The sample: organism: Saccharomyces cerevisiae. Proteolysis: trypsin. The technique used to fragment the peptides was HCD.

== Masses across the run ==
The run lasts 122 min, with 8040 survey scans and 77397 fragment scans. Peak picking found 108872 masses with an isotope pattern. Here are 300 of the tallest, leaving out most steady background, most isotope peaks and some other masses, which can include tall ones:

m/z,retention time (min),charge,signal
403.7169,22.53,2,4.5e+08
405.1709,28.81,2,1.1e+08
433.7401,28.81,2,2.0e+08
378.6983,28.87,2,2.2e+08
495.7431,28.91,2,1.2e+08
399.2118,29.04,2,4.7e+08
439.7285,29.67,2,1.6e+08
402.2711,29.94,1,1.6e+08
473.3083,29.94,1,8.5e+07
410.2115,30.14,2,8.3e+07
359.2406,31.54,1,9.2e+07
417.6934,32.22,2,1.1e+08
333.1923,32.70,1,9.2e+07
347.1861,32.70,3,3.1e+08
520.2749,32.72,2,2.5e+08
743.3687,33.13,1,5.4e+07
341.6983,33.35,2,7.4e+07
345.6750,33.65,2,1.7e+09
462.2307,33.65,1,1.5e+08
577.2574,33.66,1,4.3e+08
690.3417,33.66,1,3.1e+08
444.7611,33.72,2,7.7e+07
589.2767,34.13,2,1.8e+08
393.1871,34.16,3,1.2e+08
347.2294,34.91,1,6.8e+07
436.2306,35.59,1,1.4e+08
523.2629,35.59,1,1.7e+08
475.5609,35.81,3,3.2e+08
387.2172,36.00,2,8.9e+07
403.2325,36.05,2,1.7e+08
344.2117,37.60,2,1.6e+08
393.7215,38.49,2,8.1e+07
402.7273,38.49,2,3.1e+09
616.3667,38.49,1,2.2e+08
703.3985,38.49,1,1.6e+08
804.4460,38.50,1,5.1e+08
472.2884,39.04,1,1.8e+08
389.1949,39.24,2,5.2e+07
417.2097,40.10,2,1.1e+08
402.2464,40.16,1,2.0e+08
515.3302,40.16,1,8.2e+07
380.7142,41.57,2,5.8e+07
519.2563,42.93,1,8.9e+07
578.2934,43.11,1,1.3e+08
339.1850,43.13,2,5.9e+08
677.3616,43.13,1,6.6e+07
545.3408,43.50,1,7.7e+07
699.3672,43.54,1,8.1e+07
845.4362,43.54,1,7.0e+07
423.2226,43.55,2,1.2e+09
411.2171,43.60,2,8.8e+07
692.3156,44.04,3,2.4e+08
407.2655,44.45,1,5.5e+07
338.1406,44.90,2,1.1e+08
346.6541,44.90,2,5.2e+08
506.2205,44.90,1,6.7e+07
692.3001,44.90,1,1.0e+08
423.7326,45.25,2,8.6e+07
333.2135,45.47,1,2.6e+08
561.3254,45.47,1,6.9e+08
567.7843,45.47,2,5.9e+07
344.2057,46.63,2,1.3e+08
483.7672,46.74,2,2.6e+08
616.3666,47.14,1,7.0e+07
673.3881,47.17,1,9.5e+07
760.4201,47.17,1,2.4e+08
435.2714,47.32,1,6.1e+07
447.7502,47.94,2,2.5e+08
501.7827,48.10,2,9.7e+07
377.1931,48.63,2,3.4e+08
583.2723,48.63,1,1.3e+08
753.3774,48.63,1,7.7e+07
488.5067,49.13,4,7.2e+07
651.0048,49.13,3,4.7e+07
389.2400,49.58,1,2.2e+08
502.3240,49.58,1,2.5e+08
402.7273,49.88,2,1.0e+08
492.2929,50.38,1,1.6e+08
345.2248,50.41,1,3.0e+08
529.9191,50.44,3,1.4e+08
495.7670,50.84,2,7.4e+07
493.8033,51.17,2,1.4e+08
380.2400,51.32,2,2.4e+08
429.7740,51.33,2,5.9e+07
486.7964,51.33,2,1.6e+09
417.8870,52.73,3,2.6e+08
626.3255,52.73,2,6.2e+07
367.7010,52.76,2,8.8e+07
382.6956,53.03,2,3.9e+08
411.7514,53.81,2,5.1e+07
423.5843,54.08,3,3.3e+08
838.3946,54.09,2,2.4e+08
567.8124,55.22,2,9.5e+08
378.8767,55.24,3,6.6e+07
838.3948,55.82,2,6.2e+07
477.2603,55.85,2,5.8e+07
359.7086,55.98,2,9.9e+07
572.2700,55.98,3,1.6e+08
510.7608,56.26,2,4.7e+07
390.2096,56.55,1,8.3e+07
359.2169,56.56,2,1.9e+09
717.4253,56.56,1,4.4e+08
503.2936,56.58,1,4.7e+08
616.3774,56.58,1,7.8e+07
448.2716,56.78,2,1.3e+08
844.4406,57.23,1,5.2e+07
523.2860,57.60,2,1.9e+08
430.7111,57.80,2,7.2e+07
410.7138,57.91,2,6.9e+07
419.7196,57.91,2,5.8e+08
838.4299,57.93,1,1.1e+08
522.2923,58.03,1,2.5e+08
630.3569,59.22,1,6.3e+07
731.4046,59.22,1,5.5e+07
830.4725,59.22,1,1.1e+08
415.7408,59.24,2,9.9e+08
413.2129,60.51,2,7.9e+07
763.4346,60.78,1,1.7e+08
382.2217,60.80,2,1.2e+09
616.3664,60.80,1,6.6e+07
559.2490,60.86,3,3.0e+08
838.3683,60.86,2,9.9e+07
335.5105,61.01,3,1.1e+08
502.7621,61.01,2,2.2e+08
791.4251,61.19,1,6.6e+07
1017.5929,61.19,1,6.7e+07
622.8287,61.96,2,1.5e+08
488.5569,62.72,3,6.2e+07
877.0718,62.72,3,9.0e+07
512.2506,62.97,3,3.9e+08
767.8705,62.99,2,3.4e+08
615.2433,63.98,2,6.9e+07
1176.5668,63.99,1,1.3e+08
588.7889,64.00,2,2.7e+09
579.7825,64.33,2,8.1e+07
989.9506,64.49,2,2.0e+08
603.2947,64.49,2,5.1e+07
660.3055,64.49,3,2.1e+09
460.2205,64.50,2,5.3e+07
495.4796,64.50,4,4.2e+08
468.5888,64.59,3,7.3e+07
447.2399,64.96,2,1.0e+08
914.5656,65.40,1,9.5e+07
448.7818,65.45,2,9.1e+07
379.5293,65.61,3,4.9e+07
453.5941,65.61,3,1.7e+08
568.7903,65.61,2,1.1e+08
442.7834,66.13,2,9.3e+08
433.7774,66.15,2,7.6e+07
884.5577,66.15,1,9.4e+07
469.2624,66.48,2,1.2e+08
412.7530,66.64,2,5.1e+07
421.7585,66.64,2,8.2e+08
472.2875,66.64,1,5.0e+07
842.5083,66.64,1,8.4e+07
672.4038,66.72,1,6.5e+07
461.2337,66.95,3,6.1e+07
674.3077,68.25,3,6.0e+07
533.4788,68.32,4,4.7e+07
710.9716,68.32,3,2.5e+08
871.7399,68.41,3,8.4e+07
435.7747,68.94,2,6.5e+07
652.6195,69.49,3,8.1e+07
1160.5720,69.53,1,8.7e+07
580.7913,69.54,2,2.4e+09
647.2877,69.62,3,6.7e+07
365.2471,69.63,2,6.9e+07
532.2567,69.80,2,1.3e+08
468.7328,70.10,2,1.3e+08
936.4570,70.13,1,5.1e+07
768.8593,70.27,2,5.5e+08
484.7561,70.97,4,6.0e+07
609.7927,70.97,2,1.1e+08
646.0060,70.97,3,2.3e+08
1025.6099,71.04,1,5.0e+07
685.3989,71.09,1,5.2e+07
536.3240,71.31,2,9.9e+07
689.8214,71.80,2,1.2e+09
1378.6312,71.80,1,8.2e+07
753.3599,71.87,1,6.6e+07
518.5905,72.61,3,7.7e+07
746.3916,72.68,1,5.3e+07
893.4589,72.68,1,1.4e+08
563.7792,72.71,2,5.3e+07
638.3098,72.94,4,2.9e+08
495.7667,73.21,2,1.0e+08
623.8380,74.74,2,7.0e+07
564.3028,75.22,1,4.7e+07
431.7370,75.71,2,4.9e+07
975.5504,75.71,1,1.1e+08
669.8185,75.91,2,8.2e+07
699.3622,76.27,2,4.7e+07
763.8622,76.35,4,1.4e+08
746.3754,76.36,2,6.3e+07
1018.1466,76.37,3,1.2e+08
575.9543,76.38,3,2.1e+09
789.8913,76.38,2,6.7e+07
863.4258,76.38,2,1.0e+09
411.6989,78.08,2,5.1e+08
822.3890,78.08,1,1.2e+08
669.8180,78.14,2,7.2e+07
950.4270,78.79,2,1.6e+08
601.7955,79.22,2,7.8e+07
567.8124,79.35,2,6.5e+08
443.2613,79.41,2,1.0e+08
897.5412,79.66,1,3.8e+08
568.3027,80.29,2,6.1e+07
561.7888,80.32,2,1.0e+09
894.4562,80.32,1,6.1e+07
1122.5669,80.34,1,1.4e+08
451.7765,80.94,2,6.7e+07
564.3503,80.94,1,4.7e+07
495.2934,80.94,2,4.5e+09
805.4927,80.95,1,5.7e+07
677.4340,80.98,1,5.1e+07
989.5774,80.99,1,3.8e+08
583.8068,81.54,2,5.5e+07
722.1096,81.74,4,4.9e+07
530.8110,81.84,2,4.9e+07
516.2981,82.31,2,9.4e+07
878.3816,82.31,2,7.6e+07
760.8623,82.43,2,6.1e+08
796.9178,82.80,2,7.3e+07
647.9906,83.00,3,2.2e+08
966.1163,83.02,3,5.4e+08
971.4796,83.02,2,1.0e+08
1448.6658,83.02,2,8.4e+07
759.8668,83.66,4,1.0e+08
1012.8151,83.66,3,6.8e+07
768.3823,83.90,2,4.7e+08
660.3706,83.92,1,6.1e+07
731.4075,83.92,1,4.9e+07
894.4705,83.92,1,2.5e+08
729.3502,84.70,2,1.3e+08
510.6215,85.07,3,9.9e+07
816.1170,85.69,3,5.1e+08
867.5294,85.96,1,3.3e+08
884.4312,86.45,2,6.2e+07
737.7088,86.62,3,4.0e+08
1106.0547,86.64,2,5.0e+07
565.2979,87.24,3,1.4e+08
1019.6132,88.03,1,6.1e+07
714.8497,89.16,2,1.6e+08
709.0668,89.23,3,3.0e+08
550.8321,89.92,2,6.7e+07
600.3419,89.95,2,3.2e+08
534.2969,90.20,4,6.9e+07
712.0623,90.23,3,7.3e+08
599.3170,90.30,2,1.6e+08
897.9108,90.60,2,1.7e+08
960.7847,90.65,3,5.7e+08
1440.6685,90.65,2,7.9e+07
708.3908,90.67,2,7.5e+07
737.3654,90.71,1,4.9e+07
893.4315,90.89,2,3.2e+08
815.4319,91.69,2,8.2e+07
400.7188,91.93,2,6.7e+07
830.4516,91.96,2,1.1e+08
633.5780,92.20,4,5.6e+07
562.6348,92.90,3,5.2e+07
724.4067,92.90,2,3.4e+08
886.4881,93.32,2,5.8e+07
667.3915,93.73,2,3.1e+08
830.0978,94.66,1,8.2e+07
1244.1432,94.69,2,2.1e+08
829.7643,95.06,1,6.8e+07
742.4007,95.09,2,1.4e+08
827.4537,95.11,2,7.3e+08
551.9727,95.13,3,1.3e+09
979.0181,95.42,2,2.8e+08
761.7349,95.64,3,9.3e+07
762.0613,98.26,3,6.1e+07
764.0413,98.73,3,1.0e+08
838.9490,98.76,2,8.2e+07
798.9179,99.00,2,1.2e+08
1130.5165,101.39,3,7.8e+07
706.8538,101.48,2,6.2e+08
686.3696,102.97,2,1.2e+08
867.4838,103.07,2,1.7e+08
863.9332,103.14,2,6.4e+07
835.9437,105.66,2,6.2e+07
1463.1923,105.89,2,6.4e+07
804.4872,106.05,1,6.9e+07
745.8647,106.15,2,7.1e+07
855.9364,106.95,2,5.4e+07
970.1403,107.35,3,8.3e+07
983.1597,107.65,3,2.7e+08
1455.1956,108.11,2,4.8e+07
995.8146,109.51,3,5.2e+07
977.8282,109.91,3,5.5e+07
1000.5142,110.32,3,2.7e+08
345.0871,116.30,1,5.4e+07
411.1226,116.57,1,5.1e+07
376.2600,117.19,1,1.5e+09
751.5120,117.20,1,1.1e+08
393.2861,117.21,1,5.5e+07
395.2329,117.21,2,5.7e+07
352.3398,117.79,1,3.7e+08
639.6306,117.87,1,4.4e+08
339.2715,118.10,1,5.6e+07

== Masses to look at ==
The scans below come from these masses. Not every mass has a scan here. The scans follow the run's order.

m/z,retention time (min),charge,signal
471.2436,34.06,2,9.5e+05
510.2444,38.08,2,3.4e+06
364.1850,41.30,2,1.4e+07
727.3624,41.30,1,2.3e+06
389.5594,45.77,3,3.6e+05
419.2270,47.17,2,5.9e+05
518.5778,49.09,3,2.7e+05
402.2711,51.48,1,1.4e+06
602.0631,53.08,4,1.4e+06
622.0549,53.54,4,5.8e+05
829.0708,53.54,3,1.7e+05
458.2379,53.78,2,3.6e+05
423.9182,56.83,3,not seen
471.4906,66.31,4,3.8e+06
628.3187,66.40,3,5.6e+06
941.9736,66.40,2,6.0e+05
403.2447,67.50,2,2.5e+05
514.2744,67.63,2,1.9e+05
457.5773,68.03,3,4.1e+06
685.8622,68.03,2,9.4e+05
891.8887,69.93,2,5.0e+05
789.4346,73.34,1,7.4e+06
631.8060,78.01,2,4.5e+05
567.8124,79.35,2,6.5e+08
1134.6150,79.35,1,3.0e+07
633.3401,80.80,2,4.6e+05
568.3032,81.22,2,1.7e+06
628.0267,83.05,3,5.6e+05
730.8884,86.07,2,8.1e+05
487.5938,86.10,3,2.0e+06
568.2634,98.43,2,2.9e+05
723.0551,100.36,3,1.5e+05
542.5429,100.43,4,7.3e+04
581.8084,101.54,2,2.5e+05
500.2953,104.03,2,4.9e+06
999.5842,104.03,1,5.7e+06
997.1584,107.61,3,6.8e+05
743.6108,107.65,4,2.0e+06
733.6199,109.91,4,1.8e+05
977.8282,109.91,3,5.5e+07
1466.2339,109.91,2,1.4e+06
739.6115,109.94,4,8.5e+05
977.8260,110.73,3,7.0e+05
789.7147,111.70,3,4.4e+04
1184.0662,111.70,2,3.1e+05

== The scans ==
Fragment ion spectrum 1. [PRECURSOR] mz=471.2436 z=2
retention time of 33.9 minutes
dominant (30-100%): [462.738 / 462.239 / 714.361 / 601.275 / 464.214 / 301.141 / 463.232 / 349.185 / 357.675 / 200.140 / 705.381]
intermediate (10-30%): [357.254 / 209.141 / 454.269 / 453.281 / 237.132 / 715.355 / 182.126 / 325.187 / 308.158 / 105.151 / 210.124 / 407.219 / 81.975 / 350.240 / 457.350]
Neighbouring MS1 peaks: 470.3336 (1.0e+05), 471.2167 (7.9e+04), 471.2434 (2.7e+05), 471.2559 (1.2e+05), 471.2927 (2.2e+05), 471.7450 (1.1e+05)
Proposed peptide: QVLHDSSR (confidence 0.99)
Marked peaks:
a2: 200.140
b2-H2O: 210.124
y5^2: 301.141
y3: 349.185
y7^2: 407.219
precursor-H2O^2: 462.239
precursor-NH3^2: 462.738
y4: 464.214
y5: 601.275
y6: 714.361

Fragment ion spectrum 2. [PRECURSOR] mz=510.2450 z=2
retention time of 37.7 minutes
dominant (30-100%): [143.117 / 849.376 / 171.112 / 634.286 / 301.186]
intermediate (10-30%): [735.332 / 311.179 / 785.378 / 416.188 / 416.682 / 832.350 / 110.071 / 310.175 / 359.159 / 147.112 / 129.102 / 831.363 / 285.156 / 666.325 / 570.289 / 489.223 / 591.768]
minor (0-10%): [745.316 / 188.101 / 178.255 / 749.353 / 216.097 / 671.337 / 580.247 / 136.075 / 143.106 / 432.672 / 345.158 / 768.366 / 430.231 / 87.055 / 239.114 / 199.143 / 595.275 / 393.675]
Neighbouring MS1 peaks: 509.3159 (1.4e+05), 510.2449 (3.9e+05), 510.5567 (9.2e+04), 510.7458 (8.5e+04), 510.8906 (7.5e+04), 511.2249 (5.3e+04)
Proposed peptide: AVNTGM(ox)EPGK (confidence 0.99)
Marked peaks:
immonium N: 87.055
y1-H2O: 129.102
a2: 143.117
y1: 147.112
b2: 171.112
internal NT-CO: 188.101
internal NT: 216.097
b3: 285.156
y3: 301.186
y8-H2O^2: 416.188
y8-NH3^2: 416.682
y4: 430.231
y6-CH4SO: 570.289
y6: 634.286
y7-CH4SO: 671.337
y7: 735.332
y8-CH4SO: 785.378
y8-H2O: 831.363
y8-NH3: 832.350
y8: 849.376

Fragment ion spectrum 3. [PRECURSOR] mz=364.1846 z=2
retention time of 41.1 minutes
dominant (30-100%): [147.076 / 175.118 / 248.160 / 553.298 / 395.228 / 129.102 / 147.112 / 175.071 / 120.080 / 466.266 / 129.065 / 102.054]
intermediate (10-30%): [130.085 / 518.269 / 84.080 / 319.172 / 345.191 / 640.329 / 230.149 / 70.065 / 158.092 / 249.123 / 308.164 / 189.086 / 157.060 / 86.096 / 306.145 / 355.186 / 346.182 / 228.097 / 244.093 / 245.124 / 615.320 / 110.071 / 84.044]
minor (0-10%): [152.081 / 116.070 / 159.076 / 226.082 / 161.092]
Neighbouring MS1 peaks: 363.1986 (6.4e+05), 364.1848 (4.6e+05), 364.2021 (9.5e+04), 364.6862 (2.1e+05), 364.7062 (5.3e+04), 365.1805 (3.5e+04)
Proposed peptide: SSSAFTK (confidence 0.99)
Marked peaks:
immonium K-NH3: 84.080
immonium F: 120.080
y1-H2O: 129.102
y1-NH3: 130.085
a2: 147.076
y1: 147.112
b2-H2O: 157.060
internal SA: 159.076
b2: 175.071
y2-H2O: 230.149
b3-H2O: 244.093
y2: 248.160
internal FT: 249.123
internal SAF: 306.145
y3: 395.228
y4: 466.266
y5: 553.298
y6: 640.329

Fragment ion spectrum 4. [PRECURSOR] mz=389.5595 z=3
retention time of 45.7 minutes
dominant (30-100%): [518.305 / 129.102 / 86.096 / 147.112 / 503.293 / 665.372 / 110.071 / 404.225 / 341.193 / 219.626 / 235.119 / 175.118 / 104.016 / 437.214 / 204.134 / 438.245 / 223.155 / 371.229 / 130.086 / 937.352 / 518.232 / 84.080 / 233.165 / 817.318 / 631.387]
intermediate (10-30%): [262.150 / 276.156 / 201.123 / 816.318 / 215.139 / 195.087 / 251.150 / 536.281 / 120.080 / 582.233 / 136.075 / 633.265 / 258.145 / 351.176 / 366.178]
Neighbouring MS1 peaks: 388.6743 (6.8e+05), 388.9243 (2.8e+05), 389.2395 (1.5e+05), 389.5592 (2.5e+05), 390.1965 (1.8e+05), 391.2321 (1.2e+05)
Proposed peptide: HIDAVKVTQR (confidence 0.99)
Marked peaks:
immonium K-NH3: 84.080
immonium L/I: 86.096
immonium H: 110.071
y1: 175.118
a2: 223.155
b2: 251.150
b3: 366.178
y3: 404.225
b4: 437.214
y4: 503.293
b5: 536.281
y5: 631.387

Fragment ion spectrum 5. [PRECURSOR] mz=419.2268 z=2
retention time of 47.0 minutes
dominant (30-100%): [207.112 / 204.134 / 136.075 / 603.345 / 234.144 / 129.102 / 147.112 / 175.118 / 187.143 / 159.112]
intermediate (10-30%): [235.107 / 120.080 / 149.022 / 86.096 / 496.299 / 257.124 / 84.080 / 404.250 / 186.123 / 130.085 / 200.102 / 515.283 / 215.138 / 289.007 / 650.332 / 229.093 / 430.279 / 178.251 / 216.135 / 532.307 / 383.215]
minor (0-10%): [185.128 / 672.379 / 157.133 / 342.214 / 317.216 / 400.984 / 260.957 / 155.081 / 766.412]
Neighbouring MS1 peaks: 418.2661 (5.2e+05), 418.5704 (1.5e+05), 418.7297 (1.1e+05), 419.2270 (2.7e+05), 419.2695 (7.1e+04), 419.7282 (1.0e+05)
Proposed peptide: AYAQGISK (confidence 0.99)
Marked peaks:
immonium K-NH3: 84.080
immonium L/I: 86.096
y1-H2O: 129.102
y1-NH3: 130.085
immonium Y: 136.075
y1: 147.112
internal AQ: 200.102
a2: 207.112
y2-H2O: 216.135
y2: 234.144
b2: 235.107
internal AQG: 257.124
y4: 404.250
y5-NH3: 515.283
y5: 532.307
y6: 603.345
y7: 766.412

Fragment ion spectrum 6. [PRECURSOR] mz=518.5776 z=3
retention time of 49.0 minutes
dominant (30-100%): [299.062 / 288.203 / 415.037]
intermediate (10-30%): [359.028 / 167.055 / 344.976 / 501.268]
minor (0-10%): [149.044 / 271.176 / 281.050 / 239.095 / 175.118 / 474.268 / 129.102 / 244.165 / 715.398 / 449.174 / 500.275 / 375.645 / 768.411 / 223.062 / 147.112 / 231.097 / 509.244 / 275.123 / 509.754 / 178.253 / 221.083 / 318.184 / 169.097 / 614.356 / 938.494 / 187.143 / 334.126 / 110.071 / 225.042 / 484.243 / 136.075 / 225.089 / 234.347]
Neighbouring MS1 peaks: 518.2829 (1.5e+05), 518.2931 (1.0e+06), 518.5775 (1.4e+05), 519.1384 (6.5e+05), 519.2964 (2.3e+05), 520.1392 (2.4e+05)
Proposed peptide: HHC[+71.0371]MSTATIQEPK (confidence 0.90)
Marked peaks:
immonium H: 110.071
y1-H2O: 129.102
y1: 147.112
b3^2: 225.089
y2: 244.165
b2: 275.123
b5^2: 334.126
b6-H2O^2: 375.645
b3: 449.174
y4-NH3: 484.243
y4: 501.268
y5: 614.356
y6: 715.398
y7-H2O: 768.411

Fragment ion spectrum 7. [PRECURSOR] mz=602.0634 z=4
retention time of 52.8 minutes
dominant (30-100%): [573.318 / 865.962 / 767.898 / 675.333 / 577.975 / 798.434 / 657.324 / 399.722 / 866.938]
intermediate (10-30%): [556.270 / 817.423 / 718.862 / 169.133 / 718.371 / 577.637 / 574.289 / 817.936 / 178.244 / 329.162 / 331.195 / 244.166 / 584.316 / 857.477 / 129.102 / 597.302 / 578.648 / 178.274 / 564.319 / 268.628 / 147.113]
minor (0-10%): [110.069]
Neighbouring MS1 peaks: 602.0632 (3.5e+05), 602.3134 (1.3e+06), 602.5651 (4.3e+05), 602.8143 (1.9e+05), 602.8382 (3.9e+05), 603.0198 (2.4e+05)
Proposed peptide: KQDTTTPVVDKHEQPQIESPK (confidence 0.99)
Marked peaks:
immonium H: 110.069
y1-H2O: 129.102
y1: 147.113
y2: 244.166
b6-H2O^2: 329.162
y3: 331.195
y7^2: 399.722
b5-H2O: 556.270
y5: 573.318
b5: 574.289
y15^3: 577.637
b6-H2O: 657.324
b6: 675.333
y12^2: 718.371
y13^2: 767.898
y7: 798.434
y14^2: 817.423
y15^2: 865.962

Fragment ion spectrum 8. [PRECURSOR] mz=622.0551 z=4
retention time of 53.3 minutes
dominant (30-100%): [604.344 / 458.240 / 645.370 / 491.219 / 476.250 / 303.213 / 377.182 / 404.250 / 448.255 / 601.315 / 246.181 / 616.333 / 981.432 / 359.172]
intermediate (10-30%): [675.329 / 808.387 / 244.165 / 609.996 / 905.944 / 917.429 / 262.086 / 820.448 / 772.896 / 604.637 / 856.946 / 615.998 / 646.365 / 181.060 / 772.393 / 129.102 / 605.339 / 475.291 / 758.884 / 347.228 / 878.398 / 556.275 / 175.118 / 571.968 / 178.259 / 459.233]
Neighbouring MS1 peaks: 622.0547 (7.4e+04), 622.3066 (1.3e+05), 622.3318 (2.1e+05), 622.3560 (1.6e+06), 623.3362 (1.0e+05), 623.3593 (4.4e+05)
Relative to scan 7, the neutral mass is about 79.97 Da heavier. The peaks in common include scan 7's b6 and y2. Moved by the same mass, divided by the ion's charge: scan 7's y7 to 878.398, y15^2 to 905.944.
Proposed peptide: KQDTTTPVVDKHEQPQIES(ph)PK (confidence 0.80)
Marked peaks:
y1-H2O: 129.102
y2: 244.165
b5-H2O: 556.275
b6: 675.329
y13-H3PO4^2: 758.884
y15-H3PO4^2: 856.946
y7: 878.398
y15^2: 905.944

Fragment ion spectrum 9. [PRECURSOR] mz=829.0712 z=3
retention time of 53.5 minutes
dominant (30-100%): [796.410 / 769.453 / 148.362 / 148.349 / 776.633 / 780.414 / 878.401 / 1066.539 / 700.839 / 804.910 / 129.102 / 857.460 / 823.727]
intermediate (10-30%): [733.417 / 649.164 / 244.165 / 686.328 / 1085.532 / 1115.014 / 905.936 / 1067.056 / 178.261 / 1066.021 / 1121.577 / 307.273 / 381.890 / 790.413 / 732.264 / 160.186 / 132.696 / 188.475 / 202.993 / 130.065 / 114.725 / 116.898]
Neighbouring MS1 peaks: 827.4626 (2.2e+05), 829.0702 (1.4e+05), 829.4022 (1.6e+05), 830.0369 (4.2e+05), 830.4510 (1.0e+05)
Against scan 7, the neutral mass is about 79.97 Da heavier. The peaks in common include scan 7's y2. Moved by the same mass, divided by the ion's charge: that scan's y7 to 878.401, y15^2 to 905.936.
Proposed peptide: KQDTTTPVVDKHEQPQIES(ph)PK (confidence 0.75)
Marked peaks:
y1-H2O: 129.102
y2: 244.165
y11^2: 700.839
y7-H3PO4: 780.414
precursor-H3PO4^3: 796.410
y7: 878.401
y15^2: 905.936
y19-H3PO4^2: 1066.021
b10: 1085.532
y19^2: 1115.014

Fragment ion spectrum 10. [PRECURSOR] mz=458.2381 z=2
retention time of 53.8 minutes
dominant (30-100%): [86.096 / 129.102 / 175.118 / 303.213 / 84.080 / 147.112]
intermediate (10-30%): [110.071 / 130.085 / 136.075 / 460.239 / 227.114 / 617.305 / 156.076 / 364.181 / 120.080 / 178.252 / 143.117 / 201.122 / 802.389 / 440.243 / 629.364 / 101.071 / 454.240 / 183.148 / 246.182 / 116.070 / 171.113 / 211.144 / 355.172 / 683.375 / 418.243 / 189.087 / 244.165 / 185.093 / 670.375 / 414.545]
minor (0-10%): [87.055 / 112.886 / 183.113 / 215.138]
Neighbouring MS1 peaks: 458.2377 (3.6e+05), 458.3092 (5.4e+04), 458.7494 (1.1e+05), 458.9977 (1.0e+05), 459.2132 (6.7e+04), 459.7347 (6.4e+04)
Proposed peptide: LGQYVQAH (confidence 0.99)
Marked peaks:
immonium L/I: 86.096
immonium Q: 101.071
immonium H: 110.071
immonium Y: 136.075
a2: 143.117
y1: 156.076
b2: 171.113
y2: 227.114
y3: 355.172
y4: 454.240
y5: 617.305
y7: 802.389

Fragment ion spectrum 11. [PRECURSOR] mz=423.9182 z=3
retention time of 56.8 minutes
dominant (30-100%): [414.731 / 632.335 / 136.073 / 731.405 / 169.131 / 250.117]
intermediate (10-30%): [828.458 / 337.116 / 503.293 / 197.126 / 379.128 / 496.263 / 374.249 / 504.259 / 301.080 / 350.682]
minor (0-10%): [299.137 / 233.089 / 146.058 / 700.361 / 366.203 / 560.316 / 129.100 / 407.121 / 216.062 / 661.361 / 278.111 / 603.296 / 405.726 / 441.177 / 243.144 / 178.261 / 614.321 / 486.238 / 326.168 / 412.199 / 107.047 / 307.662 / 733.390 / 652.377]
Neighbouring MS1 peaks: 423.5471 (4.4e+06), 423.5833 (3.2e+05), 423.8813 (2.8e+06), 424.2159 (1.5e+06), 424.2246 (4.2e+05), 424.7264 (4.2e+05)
Proposed peptide: none found

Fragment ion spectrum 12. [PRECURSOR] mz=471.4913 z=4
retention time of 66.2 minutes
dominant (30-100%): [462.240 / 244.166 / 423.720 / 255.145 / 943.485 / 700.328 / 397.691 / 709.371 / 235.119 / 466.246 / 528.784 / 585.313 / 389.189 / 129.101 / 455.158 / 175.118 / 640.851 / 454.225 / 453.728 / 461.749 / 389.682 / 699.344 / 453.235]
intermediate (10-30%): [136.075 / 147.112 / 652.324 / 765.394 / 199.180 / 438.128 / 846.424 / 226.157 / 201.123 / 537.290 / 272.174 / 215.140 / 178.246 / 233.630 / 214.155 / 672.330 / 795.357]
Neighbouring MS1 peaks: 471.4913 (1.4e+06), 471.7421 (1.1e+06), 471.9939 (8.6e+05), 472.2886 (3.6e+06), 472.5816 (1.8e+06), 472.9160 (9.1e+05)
Proposed peptide: NNQDLELLPHEQAHPK (confidence 0.90)
Marked peaks:
y1: 147.112
y2-H2O: 226.157
y2: 244.166
y7^2: 423.720
b4-NH3: 455.158
y9^2: 528.784
y11-H2O^2: 640.851
b11^2: 652.324
y6: 709.371
y7: 846.424
y8: 943.485

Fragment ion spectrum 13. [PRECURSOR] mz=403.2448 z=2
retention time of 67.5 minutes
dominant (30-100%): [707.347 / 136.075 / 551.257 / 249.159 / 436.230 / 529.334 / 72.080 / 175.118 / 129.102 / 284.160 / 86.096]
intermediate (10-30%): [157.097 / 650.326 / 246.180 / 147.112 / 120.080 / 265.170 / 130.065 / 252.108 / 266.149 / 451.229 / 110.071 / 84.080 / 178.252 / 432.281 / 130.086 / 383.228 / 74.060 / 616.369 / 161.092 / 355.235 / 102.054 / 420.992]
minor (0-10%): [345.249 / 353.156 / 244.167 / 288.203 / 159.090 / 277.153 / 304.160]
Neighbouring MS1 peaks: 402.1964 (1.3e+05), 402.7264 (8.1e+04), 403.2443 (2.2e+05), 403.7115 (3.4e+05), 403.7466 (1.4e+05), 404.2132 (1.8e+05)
Proposed peptide: YLPSVVK (confidence 0.99)
Marked peaks:
immonium V: 72.080
immonium K-NH3: 84.080
immonium L/I: 86.096
y1-H2O: 129.102
y1-NH3: 130.086
immonium Y: 136.075
y1: 147.112
y2: 246.180
a2: 249.159
y5^2: 265.170
internal PSV-H2O: 266.149
b2: 277.153
internal PSV: 284.160
y3: 345.249
internal PSVV: 383.228
y4: 432.281
y5: 529.334

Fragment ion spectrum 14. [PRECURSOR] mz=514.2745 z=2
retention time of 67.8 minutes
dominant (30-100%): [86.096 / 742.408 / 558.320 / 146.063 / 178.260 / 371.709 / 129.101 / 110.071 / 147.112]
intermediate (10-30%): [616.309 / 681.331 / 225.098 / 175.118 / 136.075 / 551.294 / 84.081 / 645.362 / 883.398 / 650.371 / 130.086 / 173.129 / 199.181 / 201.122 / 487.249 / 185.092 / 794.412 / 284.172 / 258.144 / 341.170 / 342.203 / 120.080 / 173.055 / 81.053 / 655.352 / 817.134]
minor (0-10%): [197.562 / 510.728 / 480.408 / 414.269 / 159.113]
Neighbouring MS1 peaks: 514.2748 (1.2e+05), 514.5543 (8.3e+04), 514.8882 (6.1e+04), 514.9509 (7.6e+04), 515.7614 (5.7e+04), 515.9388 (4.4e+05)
Proposed peptide: DGLPSPNLSK (confidence 0.99)
Marked peaks:
immonium K-NH3: 84.081
immonium L/I: 86.096
y1-H2O: 129.101
y1-NH3: 130.086
y1: 147.112
b2: 173.055
internal LS-CO: 173.129
internal PS: 185.092
internal LS: 201.122
a3: 258.144
y7^2: 371.709
y5: 558.320
y6: 645.362
b7: 681.331
y7: 742.408
b8: 794.412

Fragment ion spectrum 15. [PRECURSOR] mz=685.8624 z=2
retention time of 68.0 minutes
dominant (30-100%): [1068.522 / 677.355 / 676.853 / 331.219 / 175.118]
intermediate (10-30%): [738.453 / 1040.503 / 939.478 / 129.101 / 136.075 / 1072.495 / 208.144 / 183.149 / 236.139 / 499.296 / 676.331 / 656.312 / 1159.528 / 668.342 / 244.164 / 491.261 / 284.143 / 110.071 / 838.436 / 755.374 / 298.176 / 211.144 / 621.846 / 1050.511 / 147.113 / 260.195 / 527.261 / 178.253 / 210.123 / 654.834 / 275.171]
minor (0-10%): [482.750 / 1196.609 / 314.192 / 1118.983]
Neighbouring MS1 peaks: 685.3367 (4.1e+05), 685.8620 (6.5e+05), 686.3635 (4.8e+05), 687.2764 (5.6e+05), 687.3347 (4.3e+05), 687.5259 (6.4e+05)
Proposed peptide: EFIHEVIGDRR (confidence 0.98)
Marked peaks:
immonium H: 110.071
y1: 175.118
y2-NH3: 314.192
y2: 331.219
y8-NH3^2: 482.750
y8^2: 491.261
b4: 527.261
b5: 656.312
precursor-H2O^2: 676.853
precursor-NH3^2: 677.355
b6: 755.374
b9: 1040.503
b10: 1196.609

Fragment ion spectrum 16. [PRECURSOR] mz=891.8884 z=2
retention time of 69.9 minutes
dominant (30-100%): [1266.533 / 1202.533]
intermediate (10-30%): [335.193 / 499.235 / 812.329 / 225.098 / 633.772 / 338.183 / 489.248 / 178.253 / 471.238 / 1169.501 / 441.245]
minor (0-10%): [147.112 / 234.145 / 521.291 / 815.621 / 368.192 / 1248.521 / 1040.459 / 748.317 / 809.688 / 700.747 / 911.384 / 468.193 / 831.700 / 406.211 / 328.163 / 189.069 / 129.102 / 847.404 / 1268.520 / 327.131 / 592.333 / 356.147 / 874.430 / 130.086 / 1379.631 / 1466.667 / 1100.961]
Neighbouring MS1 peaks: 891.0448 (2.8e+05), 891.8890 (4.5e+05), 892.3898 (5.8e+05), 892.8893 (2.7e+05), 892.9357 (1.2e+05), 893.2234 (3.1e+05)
Proposed peptide: MGAGSLPEEVNETC[+71.0371]M[+15.9949]K (confidence 0.90)
Marked peaks:
y1-H2O: 129.102
y1-NH3: 130.086
y1: 147.112
b2: 189.069
internal PEE: 356.147
y3: 468.193
b6-H2O: 499.235
y10^2: 633.772
y6: 812.329
y7-CH4SO: 847.404
y7: 911.384
y8: 1040.459
y9: 1169.501
y10-CH4SO: 1202.533
y10-H2O: 1248.521
y10: 1266.533
y11: 1379.631
y12: 1466.667

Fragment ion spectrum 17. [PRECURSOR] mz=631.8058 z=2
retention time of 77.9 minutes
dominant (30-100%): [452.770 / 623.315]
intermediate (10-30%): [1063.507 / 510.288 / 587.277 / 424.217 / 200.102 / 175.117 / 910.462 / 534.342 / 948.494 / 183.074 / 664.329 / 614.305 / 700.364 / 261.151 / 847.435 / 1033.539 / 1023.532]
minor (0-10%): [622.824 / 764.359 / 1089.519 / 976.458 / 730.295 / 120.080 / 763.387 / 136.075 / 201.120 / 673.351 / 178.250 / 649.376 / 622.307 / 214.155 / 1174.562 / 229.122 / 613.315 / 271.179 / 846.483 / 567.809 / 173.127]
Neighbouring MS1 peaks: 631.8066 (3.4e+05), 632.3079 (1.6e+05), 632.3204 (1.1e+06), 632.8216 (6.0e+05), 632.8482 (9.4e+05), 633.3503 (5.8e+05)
Proposed peptide: AQDTFIYYGGK (confidence 0.99)
Marked peaks:
immonium F: 120.080
immonium Y: 136.075
b2-NH3: 183.074
b2: 200.102
y3: 261.151
y4: 424.217
y5: 587.277
y6: 700.364
y7: 847.435
y8: 948.494
y9: 1063.507

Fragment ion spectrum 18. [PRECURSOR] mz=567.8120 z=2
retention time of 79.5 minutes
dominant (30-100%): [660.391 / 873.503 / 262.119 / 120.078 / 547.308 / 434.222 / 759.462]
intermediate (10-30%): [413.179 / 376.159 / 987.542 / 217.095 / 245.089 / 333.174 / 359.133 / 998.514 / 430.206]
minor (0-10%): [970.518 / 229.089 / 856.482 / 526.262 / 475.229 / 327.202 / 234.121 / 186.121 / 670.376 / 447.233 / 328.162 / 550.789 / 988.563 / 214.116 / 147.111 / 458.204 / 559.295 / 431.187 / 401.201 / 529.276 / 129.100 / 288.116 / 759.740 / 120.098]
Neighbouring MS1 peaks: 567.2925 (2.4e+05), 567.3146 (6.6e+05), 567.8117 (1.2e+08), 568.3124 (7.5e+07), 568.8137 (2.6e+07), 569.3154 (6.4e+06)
Proposed peptide: FNNVLLTADK (confidence 0.99)
Marked peaks:
immonium F: 120.078
y1-H2O: 129.100
y1: 147.111
a2: 234.121
b2-NH3: 245.089
b2: 262.119
internal TAD: 288.116
internal NVL: 327.202
internal NNV: 328.162
y3: 333.174
b3-NH3: 359.133
b3: 376.159
internal LTAD: 401.201
y4: 434.222
a4: 447.233
b4-NH3: 458.204
b4: 475.229
y5: 547.308
precursor-NH3^2: 559.295
y6: 660.391
y7: 759.462
y8-NH3: 856.482
y8: 873.503
y9: 987.542

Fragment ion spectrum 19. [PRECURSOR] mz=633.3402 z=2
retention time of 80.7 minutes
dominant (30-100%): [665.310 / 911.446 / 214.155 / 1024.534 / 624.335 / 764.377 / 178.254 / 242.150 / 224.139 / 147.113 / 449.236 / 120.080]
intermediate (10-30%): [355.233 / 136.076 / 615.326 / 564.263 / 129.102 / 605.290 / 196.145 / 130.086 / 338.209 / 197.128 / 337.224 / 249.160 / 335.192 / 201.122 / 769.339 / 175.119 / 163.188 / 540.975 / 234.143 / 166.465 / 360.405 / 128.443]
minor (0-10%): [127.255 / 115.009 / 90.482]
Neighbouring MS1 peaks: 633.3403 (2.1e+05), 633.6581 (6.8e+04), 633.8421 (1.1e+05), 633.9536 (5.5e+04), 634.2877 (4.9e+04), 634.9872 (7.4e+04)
Proposed peptide: QLIFVTN(deam)NSTK (confidence 0.90); alternatively QLIFVTNN(deam)STK (confidence 0.10)
Positional isomers that this scan does not fully resolve.
Marked peaks (top candidate):
immonium F: 120.080
y1-H2O: 129.102
y1-NH3: 130.086
y1: 147.113
internal VT: 201.122
a2: 214.155
b2-H2O: 224.139
b2: 242.150
y3: 335.192
b3-H2O: 337.224
b3-NH3: 338.209
b3: 355.233
y4: 449.236
y5: 564.263
precursor-H2O^2: 624.335
y6: 665.310
y7: 764.377
y8: 911.446
y9: 1024.534

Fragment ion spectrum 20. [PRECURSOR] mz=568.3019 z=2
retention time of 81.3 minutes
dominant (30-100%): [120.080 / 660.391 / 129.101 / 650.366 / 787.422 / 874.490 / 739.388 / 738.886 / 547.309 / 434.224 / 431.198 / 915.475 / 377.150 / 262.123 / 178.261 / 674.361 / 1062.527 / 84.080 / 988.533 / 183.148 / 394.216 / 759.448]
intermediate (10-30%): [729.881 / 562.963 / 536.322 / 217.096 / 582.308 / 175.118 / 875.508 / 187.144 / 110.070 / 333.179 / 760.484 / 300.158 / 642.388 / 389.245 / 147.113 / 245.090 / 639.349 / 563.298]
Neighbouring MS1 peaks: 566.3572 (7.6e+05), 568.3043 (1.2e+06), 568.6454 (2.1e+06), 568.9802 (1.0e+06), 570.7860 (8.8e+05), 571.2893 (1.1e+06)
Relative to scan 18, the neutral mass is about 0.98 Da heavier. Shared peaks include scan 18's b2, y1, y3, y4, y5, y6 and y7. Moved by the same mass: that scan's y8 to 874.490, y9 to 988.533.
Proposed peptide: FNN(deam)VLLTADK (confidence 0.99)
Marked peaks:
immonium K-NH3: 84.080
immonium F: 120.080
y1-H2O: 129.101
y1: 147.113
b2-NH3: 245.090
b2: 262.123
y3: 333.179
b3: 377.150
y4: 434.224
y5: 547.309
y6-H2O: 642.388
y6: 660.391
y7: 759.448
y8: 874.490
y9: 988.533

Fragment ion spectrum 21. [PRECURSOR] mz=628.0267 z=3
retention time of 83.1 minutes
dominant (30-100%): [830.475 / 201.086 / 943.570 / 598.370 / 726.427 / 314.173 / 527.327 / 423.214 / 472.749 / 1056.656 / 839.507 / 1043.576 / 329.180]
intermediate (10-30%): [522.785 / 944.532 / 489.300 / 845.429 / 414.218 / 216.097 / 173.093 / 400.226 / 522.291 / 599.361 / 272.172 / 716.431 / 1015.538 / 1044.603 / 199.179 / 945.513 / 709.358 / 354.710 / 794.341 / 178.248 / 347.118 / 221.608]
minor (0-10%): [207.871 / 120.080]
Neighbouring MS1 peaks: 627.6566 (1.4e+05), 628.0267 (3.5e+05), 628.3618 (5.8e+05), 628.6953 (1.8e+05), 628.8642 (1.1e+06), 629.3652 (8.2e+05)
Proposed peptide: EHRPPIDVVIQAGVVPR (confidence 0.99)
Marked peaks:
y2: 272.172
internal DVV: 314.173
b7-H2O^2: 414.218
b3: 423.214
b8^2: 472.749
b9^2: 522.291
y5: 527.327
y6: 598.370
y7: 726.427
y8: 839.507
b7: 845.429
b9: 1043.576

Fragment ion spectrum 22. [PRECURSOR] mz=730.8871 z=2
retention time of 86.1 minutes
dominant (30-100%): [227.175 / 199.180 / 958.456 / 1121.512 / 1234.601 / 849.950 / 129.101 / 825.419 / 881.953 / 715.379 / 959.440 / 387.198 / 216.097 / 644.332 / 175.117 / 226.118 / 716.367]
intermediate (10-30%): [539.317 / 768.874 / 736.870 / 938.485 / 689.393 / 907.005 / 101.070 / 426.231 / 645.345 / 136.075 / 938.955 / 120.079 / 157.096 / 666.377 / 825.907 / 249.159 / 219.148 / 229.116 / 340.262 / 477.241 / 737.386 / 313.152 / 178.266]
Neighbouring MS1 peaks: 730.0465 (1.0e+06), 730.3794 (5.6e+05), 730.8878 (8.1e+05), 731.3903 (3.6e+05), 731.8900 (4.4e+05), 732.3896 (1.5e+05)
Proposed peptide: LLLYYEDEFKK (confidence 0.90)
Marked peaks:
immonium F: 120.079
y1-H2O: 129.101
immonium Y: 136.075
a2: 199.180
b2: 227.175
b3: 340.262
b5: 666.377
y7: 958.456
y8: 1121.512
y9: 1234.601

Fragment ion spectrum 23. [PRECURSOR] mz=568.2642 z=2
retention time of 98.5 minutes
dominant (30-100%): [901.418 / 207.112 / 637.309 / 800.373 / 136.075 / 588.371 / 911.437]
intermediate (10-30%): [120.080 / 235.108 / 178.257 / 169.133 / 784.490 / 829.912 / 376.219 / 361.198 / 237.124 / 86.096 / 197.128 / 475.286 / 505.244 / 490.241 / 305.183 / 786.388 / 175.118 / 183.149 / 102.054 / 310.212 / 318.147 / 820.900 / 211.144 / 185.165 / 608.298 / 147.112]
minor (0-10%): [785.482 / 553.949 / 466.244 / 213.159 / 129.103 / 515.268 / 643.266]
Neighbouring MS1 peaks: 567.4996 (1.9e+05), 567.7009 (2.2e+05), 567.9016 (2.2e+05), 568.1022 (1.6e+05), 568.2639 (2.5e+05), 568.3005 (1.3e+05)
Proposed peptide: SFTYFEWR (confidence 0.99)
Marked peaks:
immonium E: 102.054
immonium F: 120.080
immonium Y: 136.075
y1: 175.118
a2: 207.112
b2: 235.108
b3-H2O: 318.147
y2: 361.198
y3: 490.241
y4: 637.309
y5: 800.373
y6: 901.418

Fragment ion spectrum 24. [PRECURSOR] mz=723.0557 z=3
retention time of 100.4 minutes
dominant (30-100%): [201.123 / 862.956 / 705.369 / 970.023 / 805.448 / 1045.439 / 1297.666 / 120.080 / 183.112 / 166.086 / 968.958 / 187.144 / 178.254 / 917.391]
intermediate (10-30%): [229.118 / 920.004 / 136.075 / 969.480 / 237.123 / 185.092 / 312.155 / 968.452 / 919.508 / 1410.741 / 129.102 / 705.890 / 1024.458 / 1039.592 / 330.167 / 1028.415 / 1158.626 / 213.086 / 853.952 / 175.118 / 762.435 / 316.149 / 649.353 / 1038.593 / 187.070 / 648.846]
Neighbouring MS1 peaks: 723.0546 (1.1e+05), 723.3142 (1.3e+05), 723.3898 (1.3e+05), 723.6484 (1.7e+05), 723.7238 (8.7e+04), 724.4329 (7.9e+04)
Proposed peptide: EVTLDSLLEEGVLDKEIHK (confidence 0.90)
Marked peaks:
y1-H2O: 129.102
a2: 201.123
b2: 229.118
b3-H2O: 312.155
internal LDS: 316.149
b3: 330.167
y11^2: 648.846
y11^2 M+1: 649.353
y14^2: 805.448
y15-H2O^2: 853.952
y15^2: 862.956
y16^2: 919.508
y16^2 M+1: 920.004
y17^2: 970.023
y9: 1038.593
y9 M+1: 1039.592

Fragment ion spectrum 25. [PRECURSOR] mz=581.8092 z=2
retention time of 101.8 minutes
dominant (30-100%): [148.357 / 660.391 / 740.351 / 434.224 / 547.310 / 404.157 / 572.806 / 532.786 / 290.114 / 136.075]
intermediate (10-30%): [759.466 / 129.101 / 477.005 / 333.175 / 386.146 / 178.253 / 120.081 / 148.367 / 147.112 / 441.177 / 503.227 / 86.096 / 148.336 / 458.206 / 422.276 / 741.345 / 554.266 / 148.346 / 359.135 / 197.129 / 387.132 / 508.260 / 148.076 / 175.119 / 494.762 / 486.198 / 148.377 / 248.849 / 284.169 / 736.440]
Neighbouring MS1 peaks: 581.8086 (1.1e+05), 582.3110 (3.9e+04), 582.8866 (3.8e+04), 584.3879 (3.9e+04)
Against scan 18, the neutral mass is about 27.99 Da heavier. The peaks in common include that scan's y1, y3, y4, y5, y6 and y7. Shifted by that mass: that scan's b2 to 290.114, b3 to 404.157, b4 to 503.227.
Proposed peptide: (fo)-FNNVLLTADK (confidence 0.85)
Marked peaks:
immonium L/I: 86.096
immonium F: 120.081
y1-H2O: 129.101
y1: 147.112
a1: 148.076
b2: 290.114
y3: 333.175
b3-H2O: 386.146
b3-NH3: 387.132
b3: 404.157
y4: 434.224
b4-NH3: 486.198
b4: 503.227
y5: 547.310
precursor-H2O^2: 572.806
y6: 660.391
y7: 759.466

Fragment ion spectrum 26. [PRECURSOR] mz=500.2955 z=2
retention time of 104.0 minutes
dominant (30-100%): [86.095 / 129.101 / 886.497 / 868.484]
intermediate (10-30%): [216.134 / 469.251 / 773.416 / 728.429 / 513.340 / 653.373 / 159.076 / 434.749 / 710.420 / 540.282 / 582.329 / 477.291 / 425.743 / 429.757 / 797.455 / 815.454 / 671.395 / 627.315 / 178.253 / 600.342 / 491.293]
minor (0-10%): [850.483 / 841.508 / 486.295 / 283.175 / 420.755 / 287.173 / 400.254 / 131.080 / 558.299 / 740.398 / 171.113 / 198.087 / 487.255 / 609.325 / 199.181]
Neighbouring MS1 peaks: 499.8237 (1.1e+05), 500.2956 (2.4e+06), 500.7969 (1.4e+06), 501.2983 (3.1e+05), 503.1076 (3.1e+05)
Proposed peptide: LIKSASPGNI (confidence 0.95)
Marked peaks:
immonium L/I: 86.095
internal SA-CO: 131.080
internal SA: 159.076
a2: 199.181
internal KS: 216.134
internal KSA: 287.173
internal IKSA: 400.254
b9-H2O^2: 425.743
b9^2: 434.749
y5: 487.255
precursor-H2O^2: 491.293
b5: 513.340
y6-H2O: 540.282
y6: 558.299
y7-H2O: 627.315
y8: 773.416
b9-H2O: 850.483
b9: 868.484
y9: 886.497

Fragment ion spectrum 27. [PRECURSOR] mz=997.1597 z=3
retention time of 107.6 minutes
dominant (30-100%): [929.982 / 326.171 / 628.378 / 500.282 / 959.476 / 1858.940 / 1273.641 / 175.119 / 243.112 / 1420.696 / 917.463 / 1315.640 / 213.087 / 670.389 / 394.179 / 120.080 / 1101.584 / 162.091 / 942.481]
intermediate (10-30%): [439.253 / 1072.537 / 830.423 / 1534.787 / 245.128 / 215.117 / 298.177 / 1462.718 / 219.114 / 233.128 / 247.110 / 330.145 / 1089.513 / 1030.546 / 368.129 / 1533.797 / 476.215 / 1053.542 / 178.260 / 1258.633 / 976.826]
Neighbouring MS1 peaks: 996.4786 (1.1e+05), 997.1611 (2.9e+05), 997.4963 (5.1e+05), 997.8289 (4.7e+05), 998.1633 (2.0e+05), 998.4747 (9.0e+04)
Proposed peptide: (ac)-FASAGYM(ox)VFVPDILFGDAISSDKPIDR (confidence 0.35)
Marked peaks:
immonium F: 120.080
a1: 162.091
y1: 175.119
internal PD: 213.087
internal M(ox)V-CO: 219.114
a2: 233.128
b2-H2O: 243.112
internal M(ox)V: 247.110
internal PDI: 326.171
b3-H2O: 330.145
internal GYM(ox): 368.129
internal M(ox)VF: 394.179
internal PDIL: 439.253
b5: 476.215
y4: 500.282
y5: 628.378
y7: 830.423
y8: 917.463
y17^2: 929.982
y9: 1030.546
y10: 1101.584
y12: 1273.641
y13: 1420.696
y14: 1533.797
y17: 1858.940

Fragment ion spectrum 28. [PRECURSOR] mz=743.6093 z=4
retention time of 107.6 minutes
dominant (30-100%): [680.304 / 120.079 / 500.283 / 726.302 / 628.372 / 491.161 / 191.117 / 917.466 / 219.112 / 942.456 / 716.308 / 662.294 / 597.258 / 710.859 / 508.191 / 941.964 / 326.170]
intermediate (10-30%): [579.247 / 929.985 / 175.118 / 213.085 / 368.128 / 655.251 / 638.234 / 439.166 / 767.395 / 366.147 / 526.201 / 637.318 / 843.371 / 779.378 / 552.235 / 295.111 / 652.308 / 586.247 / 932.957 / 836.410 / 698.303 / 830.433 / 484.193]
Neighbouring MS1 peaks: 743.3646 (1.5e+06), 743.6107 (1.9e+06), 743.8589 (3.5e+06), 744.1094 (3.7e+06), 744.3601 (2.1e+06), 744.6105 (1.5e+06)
Proposed peptide: FASAGYM(ox)VFVPDILFGDAISSDKPIDR with an aluminium ion in place of three protons (+23.958 Da) (unlocalised) (confidence 0.40)
Marked peaks:
immonium F: 120.079
y1: 175.118
a2: 191.117
b2: 219.112
internal PID: 326.170
internal GYM(ox): 368.128
internal AGYM(ox): 439.166
y4: 500.283
b6-H2O: 579.247
b6: 597.258
y5: 628.372
y12^2: 637.318
b7-CH4SO: 680.304
y13^2: 710.859
b7-H2O: 726.302
y14^2: 767.395
y7: 830.433
b8: 843.371
y8: 917.466
y17-H2O^2: 932.957
y17^2: 941.964

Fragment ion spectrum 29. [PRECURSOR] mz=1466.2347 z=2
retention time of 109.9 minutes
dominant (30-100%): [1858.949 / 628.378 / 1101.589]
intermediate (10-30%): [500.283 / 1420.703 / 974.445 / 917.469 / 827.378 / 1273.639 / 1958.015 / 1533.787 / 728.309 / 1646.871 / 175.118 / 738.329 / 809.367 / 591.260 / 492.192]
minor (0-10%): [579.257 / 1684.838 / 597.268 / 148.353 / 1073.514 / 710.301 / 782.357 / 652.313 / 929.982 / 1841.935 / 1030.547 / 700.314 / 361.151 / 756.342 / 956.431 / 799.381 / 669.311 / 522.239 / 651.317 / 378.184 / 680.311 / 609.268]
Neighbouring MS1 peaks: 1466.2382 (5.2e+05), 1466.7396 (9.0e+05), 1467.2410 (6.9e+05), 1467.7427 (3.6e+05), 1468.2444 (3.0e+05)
Proposed peptide: FASAGYMVFVPDILFGDAISSDKPIDR (confidence 0.99)
Marked peaks:
y1: 175.118
internal MVF: 378.184
y4: 500.283
b6-H2O: 579.257
b6: 597.268
y5: 628.378
a7: 700.314
b7-H2O: 710.301
b7: 728.309
a8: 799.381
b8-H2O: 809.367
b8: 827.378
y8: 917.469
y17^2: 929.982
b9-H2O: 956.431
b9: 974.445
y9: 1030.547
b10: 1073.514
y10: 1101.589
y12: 1273.639
y13: 1420.703
y14: 1533.787
y15: 1646.871
y17-NH3: 1841.935
y17: 1858.949
y18: 1958.015

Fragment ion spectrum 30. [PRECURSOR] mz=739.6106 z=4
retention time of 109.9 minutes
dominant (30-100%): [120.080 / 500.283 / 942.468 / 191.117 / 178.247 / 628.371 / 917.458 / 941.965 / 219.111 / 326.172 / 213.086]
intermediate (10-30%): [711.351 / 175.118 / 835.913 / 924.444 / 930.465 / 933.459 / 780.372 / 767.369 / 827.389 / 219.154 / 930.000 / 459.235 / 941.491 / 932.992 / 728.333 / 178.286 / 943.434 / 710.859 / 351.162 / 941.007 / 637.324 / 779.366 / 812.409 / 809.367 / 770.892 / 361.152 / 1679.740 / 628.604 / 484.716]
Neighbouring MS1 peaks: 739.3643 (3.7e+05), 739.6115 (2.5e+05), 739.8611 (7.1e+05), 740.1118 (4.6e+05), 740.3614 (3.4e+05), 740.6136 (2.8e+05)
Proposed peptide: none found

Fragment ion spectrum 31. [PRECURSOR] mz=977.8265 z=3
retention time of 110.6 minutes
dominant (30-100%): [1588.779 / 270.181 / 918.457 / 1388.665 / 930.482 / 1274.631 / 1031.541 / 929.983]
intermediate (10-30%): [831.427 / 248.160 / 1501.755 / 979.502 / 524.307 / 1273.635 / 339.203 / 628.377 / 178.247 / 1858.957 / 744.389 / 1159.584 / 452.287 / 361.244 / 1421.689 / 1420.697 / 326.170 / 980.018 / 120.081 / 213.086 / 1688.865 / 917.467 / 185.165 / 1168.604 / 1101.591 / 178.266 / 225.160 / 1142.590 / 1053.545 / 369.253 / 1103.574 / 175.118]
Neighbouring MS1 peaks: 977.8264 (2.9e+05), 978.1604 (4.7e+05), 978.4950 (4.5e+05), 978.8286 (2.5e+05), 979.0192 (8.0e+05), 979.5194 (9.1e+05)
Same neutral mass as scan 29, in a different charge state. The peaks in common include scan 29's y1, y5, y8, y10, y12, y13, y17 and y17^2.
Proposed peptide: FASAGYMVFVPDILFGDAISSDKPIDR (confidence 0.90)
Marked peaks:
immonium F: 120.081
y1: 175.118
y5: 628.377
y8: 917.467
y17^2: 929.983
y17^2 M+1: 930.482
y18^2: 979.502
y10: 1101.591
y21-NH3^2: 1159.584
y12: 1273.635
y13: 1420.697
y13 M+1: 1421.689
y17: 1858.957

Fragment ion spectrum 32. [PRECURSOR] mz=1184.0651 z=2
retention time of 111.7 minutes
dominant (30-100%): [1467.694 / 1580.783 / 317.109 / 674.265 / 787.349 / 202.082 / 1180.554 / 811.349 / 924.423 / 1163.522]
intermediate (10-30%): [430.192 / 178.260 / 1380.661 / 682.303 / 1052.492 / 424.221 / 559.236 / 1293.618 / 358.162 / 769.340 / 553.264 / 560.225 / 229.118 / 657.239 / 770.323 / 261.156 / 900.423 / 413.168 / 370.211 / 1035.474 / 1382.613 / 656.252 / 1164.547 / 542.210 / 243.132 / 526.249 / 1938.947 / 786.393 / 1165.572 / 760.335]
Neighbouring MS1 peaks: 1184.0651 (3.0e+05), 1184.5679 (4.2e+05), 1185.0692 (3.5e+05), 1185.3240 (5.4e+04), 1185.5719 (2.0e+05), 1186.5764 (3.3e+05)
Proposed peptide: NSDLEDIISSIQQLEEEYNK (confidence 0.99)
Marked peaks:
b2: 202.082
internal DL: 229.118
internal LE: 243.132
y2: 261.156
b3: 317.109
internal DLE: 358.162
internal IQQ: 370.211
b4-NH3: 413.168
y3: 424.221
b4: 430.192
b5-NH3: 542.210
y4: 553.264
b5: 559.236
b6-H2O: 656.252
b6-NH3: 657.239
b6: 674.265
y5: 682.303
b7-H2O: 769.340
b7-NH3: 770.323
b7: 787.349
y6: 811.349
b8: 900.423
y7: 924.423
y8-NH3: 1035.474
y8: 1052.492
y9-NH3: 1163.522
y9: 1180.554
y10: 1293.618
y11: 1380.661
y12: 1467.694
y13: 1580.783

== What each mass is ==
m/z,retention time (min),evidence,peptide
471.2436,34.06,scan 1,QVLHDSSR
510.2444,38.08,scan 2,AVNTGM(ox)EPGK
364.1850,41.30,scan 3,SSSAFTK
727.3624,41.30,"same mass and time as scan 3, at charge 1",SSSAFTK
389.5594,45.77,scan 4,HIDAVKVTQR
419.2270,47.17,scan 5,AYAQGISK
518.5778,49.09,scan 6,HHC[+71.0371]MSTATIQEPK
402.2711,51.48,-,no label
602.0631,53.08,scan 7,KQDTTTPVVDKHEQPQIESPK
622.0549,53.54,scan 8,KQDTTTPVVDKHEQPQIES(ph)PK (uncertain)
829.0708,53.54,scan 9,KQDTTTPVVDKHEQPQIES(ph)PK (uncertain)
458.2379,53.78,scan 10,LGQYVQAH
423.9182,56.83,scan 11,no label
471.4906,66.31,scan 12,NNQDLELLPHEQAHPK
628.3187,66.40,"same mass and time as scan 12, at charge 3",NNQDLELLPHEQAHPK
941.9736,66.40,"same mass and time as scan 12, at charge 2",NNQDLELLPHEQAHPK
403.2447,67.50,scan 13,YLPSVVK
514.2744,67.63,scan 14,DGLPSPNLSK
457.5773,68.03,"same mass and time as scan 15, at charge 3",EFIHEVIGDRR
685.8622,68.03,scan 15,EFIHEVIGDRR
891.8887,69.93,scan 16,MGAGSLPEEVNETC[+71.0371]M[+15.9949]K
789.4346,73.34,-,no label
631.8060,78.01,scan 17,AQDTFIYYGGK
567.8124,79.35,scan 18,FNNVLLTADK
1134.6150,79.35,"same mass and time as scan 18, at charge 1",FNNVLLTADK
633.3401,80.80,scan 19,QLIFVTN(deam)NSTK (site uncertain)
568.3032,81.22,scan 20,FNN(deam)VLLTADK
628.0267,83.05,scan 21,EHRPPIDVVIQAGVVPR
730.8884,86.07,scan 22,LLLYYEDEFKK
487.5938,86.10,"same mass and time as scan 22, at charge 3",LLLYYEDEFKK
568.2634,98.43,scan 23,SFTYFEWR
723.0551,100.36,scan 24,EVTLDSLLEEGVLDKEIHK
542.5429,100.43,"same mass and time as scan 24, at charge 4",EVTLDSLLEEGVLDKEIHK
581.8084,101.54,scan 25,(fo)-FNNVLLTADK
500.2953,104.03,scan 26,LIKSASPGNI
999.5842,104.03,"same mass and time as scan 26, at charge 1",LIKSASPGNI
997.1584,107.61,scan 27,(ac)-FASAGYM(ox)VFVPDILFGDAISSDKPIDR (only a guess)
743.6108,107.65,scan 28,FASAGYM(ox)VFVPDILFGDAISSDKPIDR + an aluminium ion in place of three protons (+23.958 Da) (site open) (only a guess)
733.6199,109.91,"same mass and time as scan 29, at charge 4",FASAGYMVFVPDILFGDAISSDKPIDR
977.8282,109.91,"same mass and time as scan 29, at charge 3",FASAGYMVFVPDILFGDAISSDKPIDR
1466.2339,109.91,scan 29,FASAGYMVFVPDILFGDAISSDKPIDR
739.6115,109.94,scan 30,no label
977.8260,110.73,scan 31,FASAGYMVFVPDILFGDAISSDKPIDR
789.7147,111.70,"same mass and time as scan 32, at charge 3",NSDLEDIISSIQQLEEEYNK
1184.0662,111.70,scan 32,NSDLEDIISSIQQLEEEYNK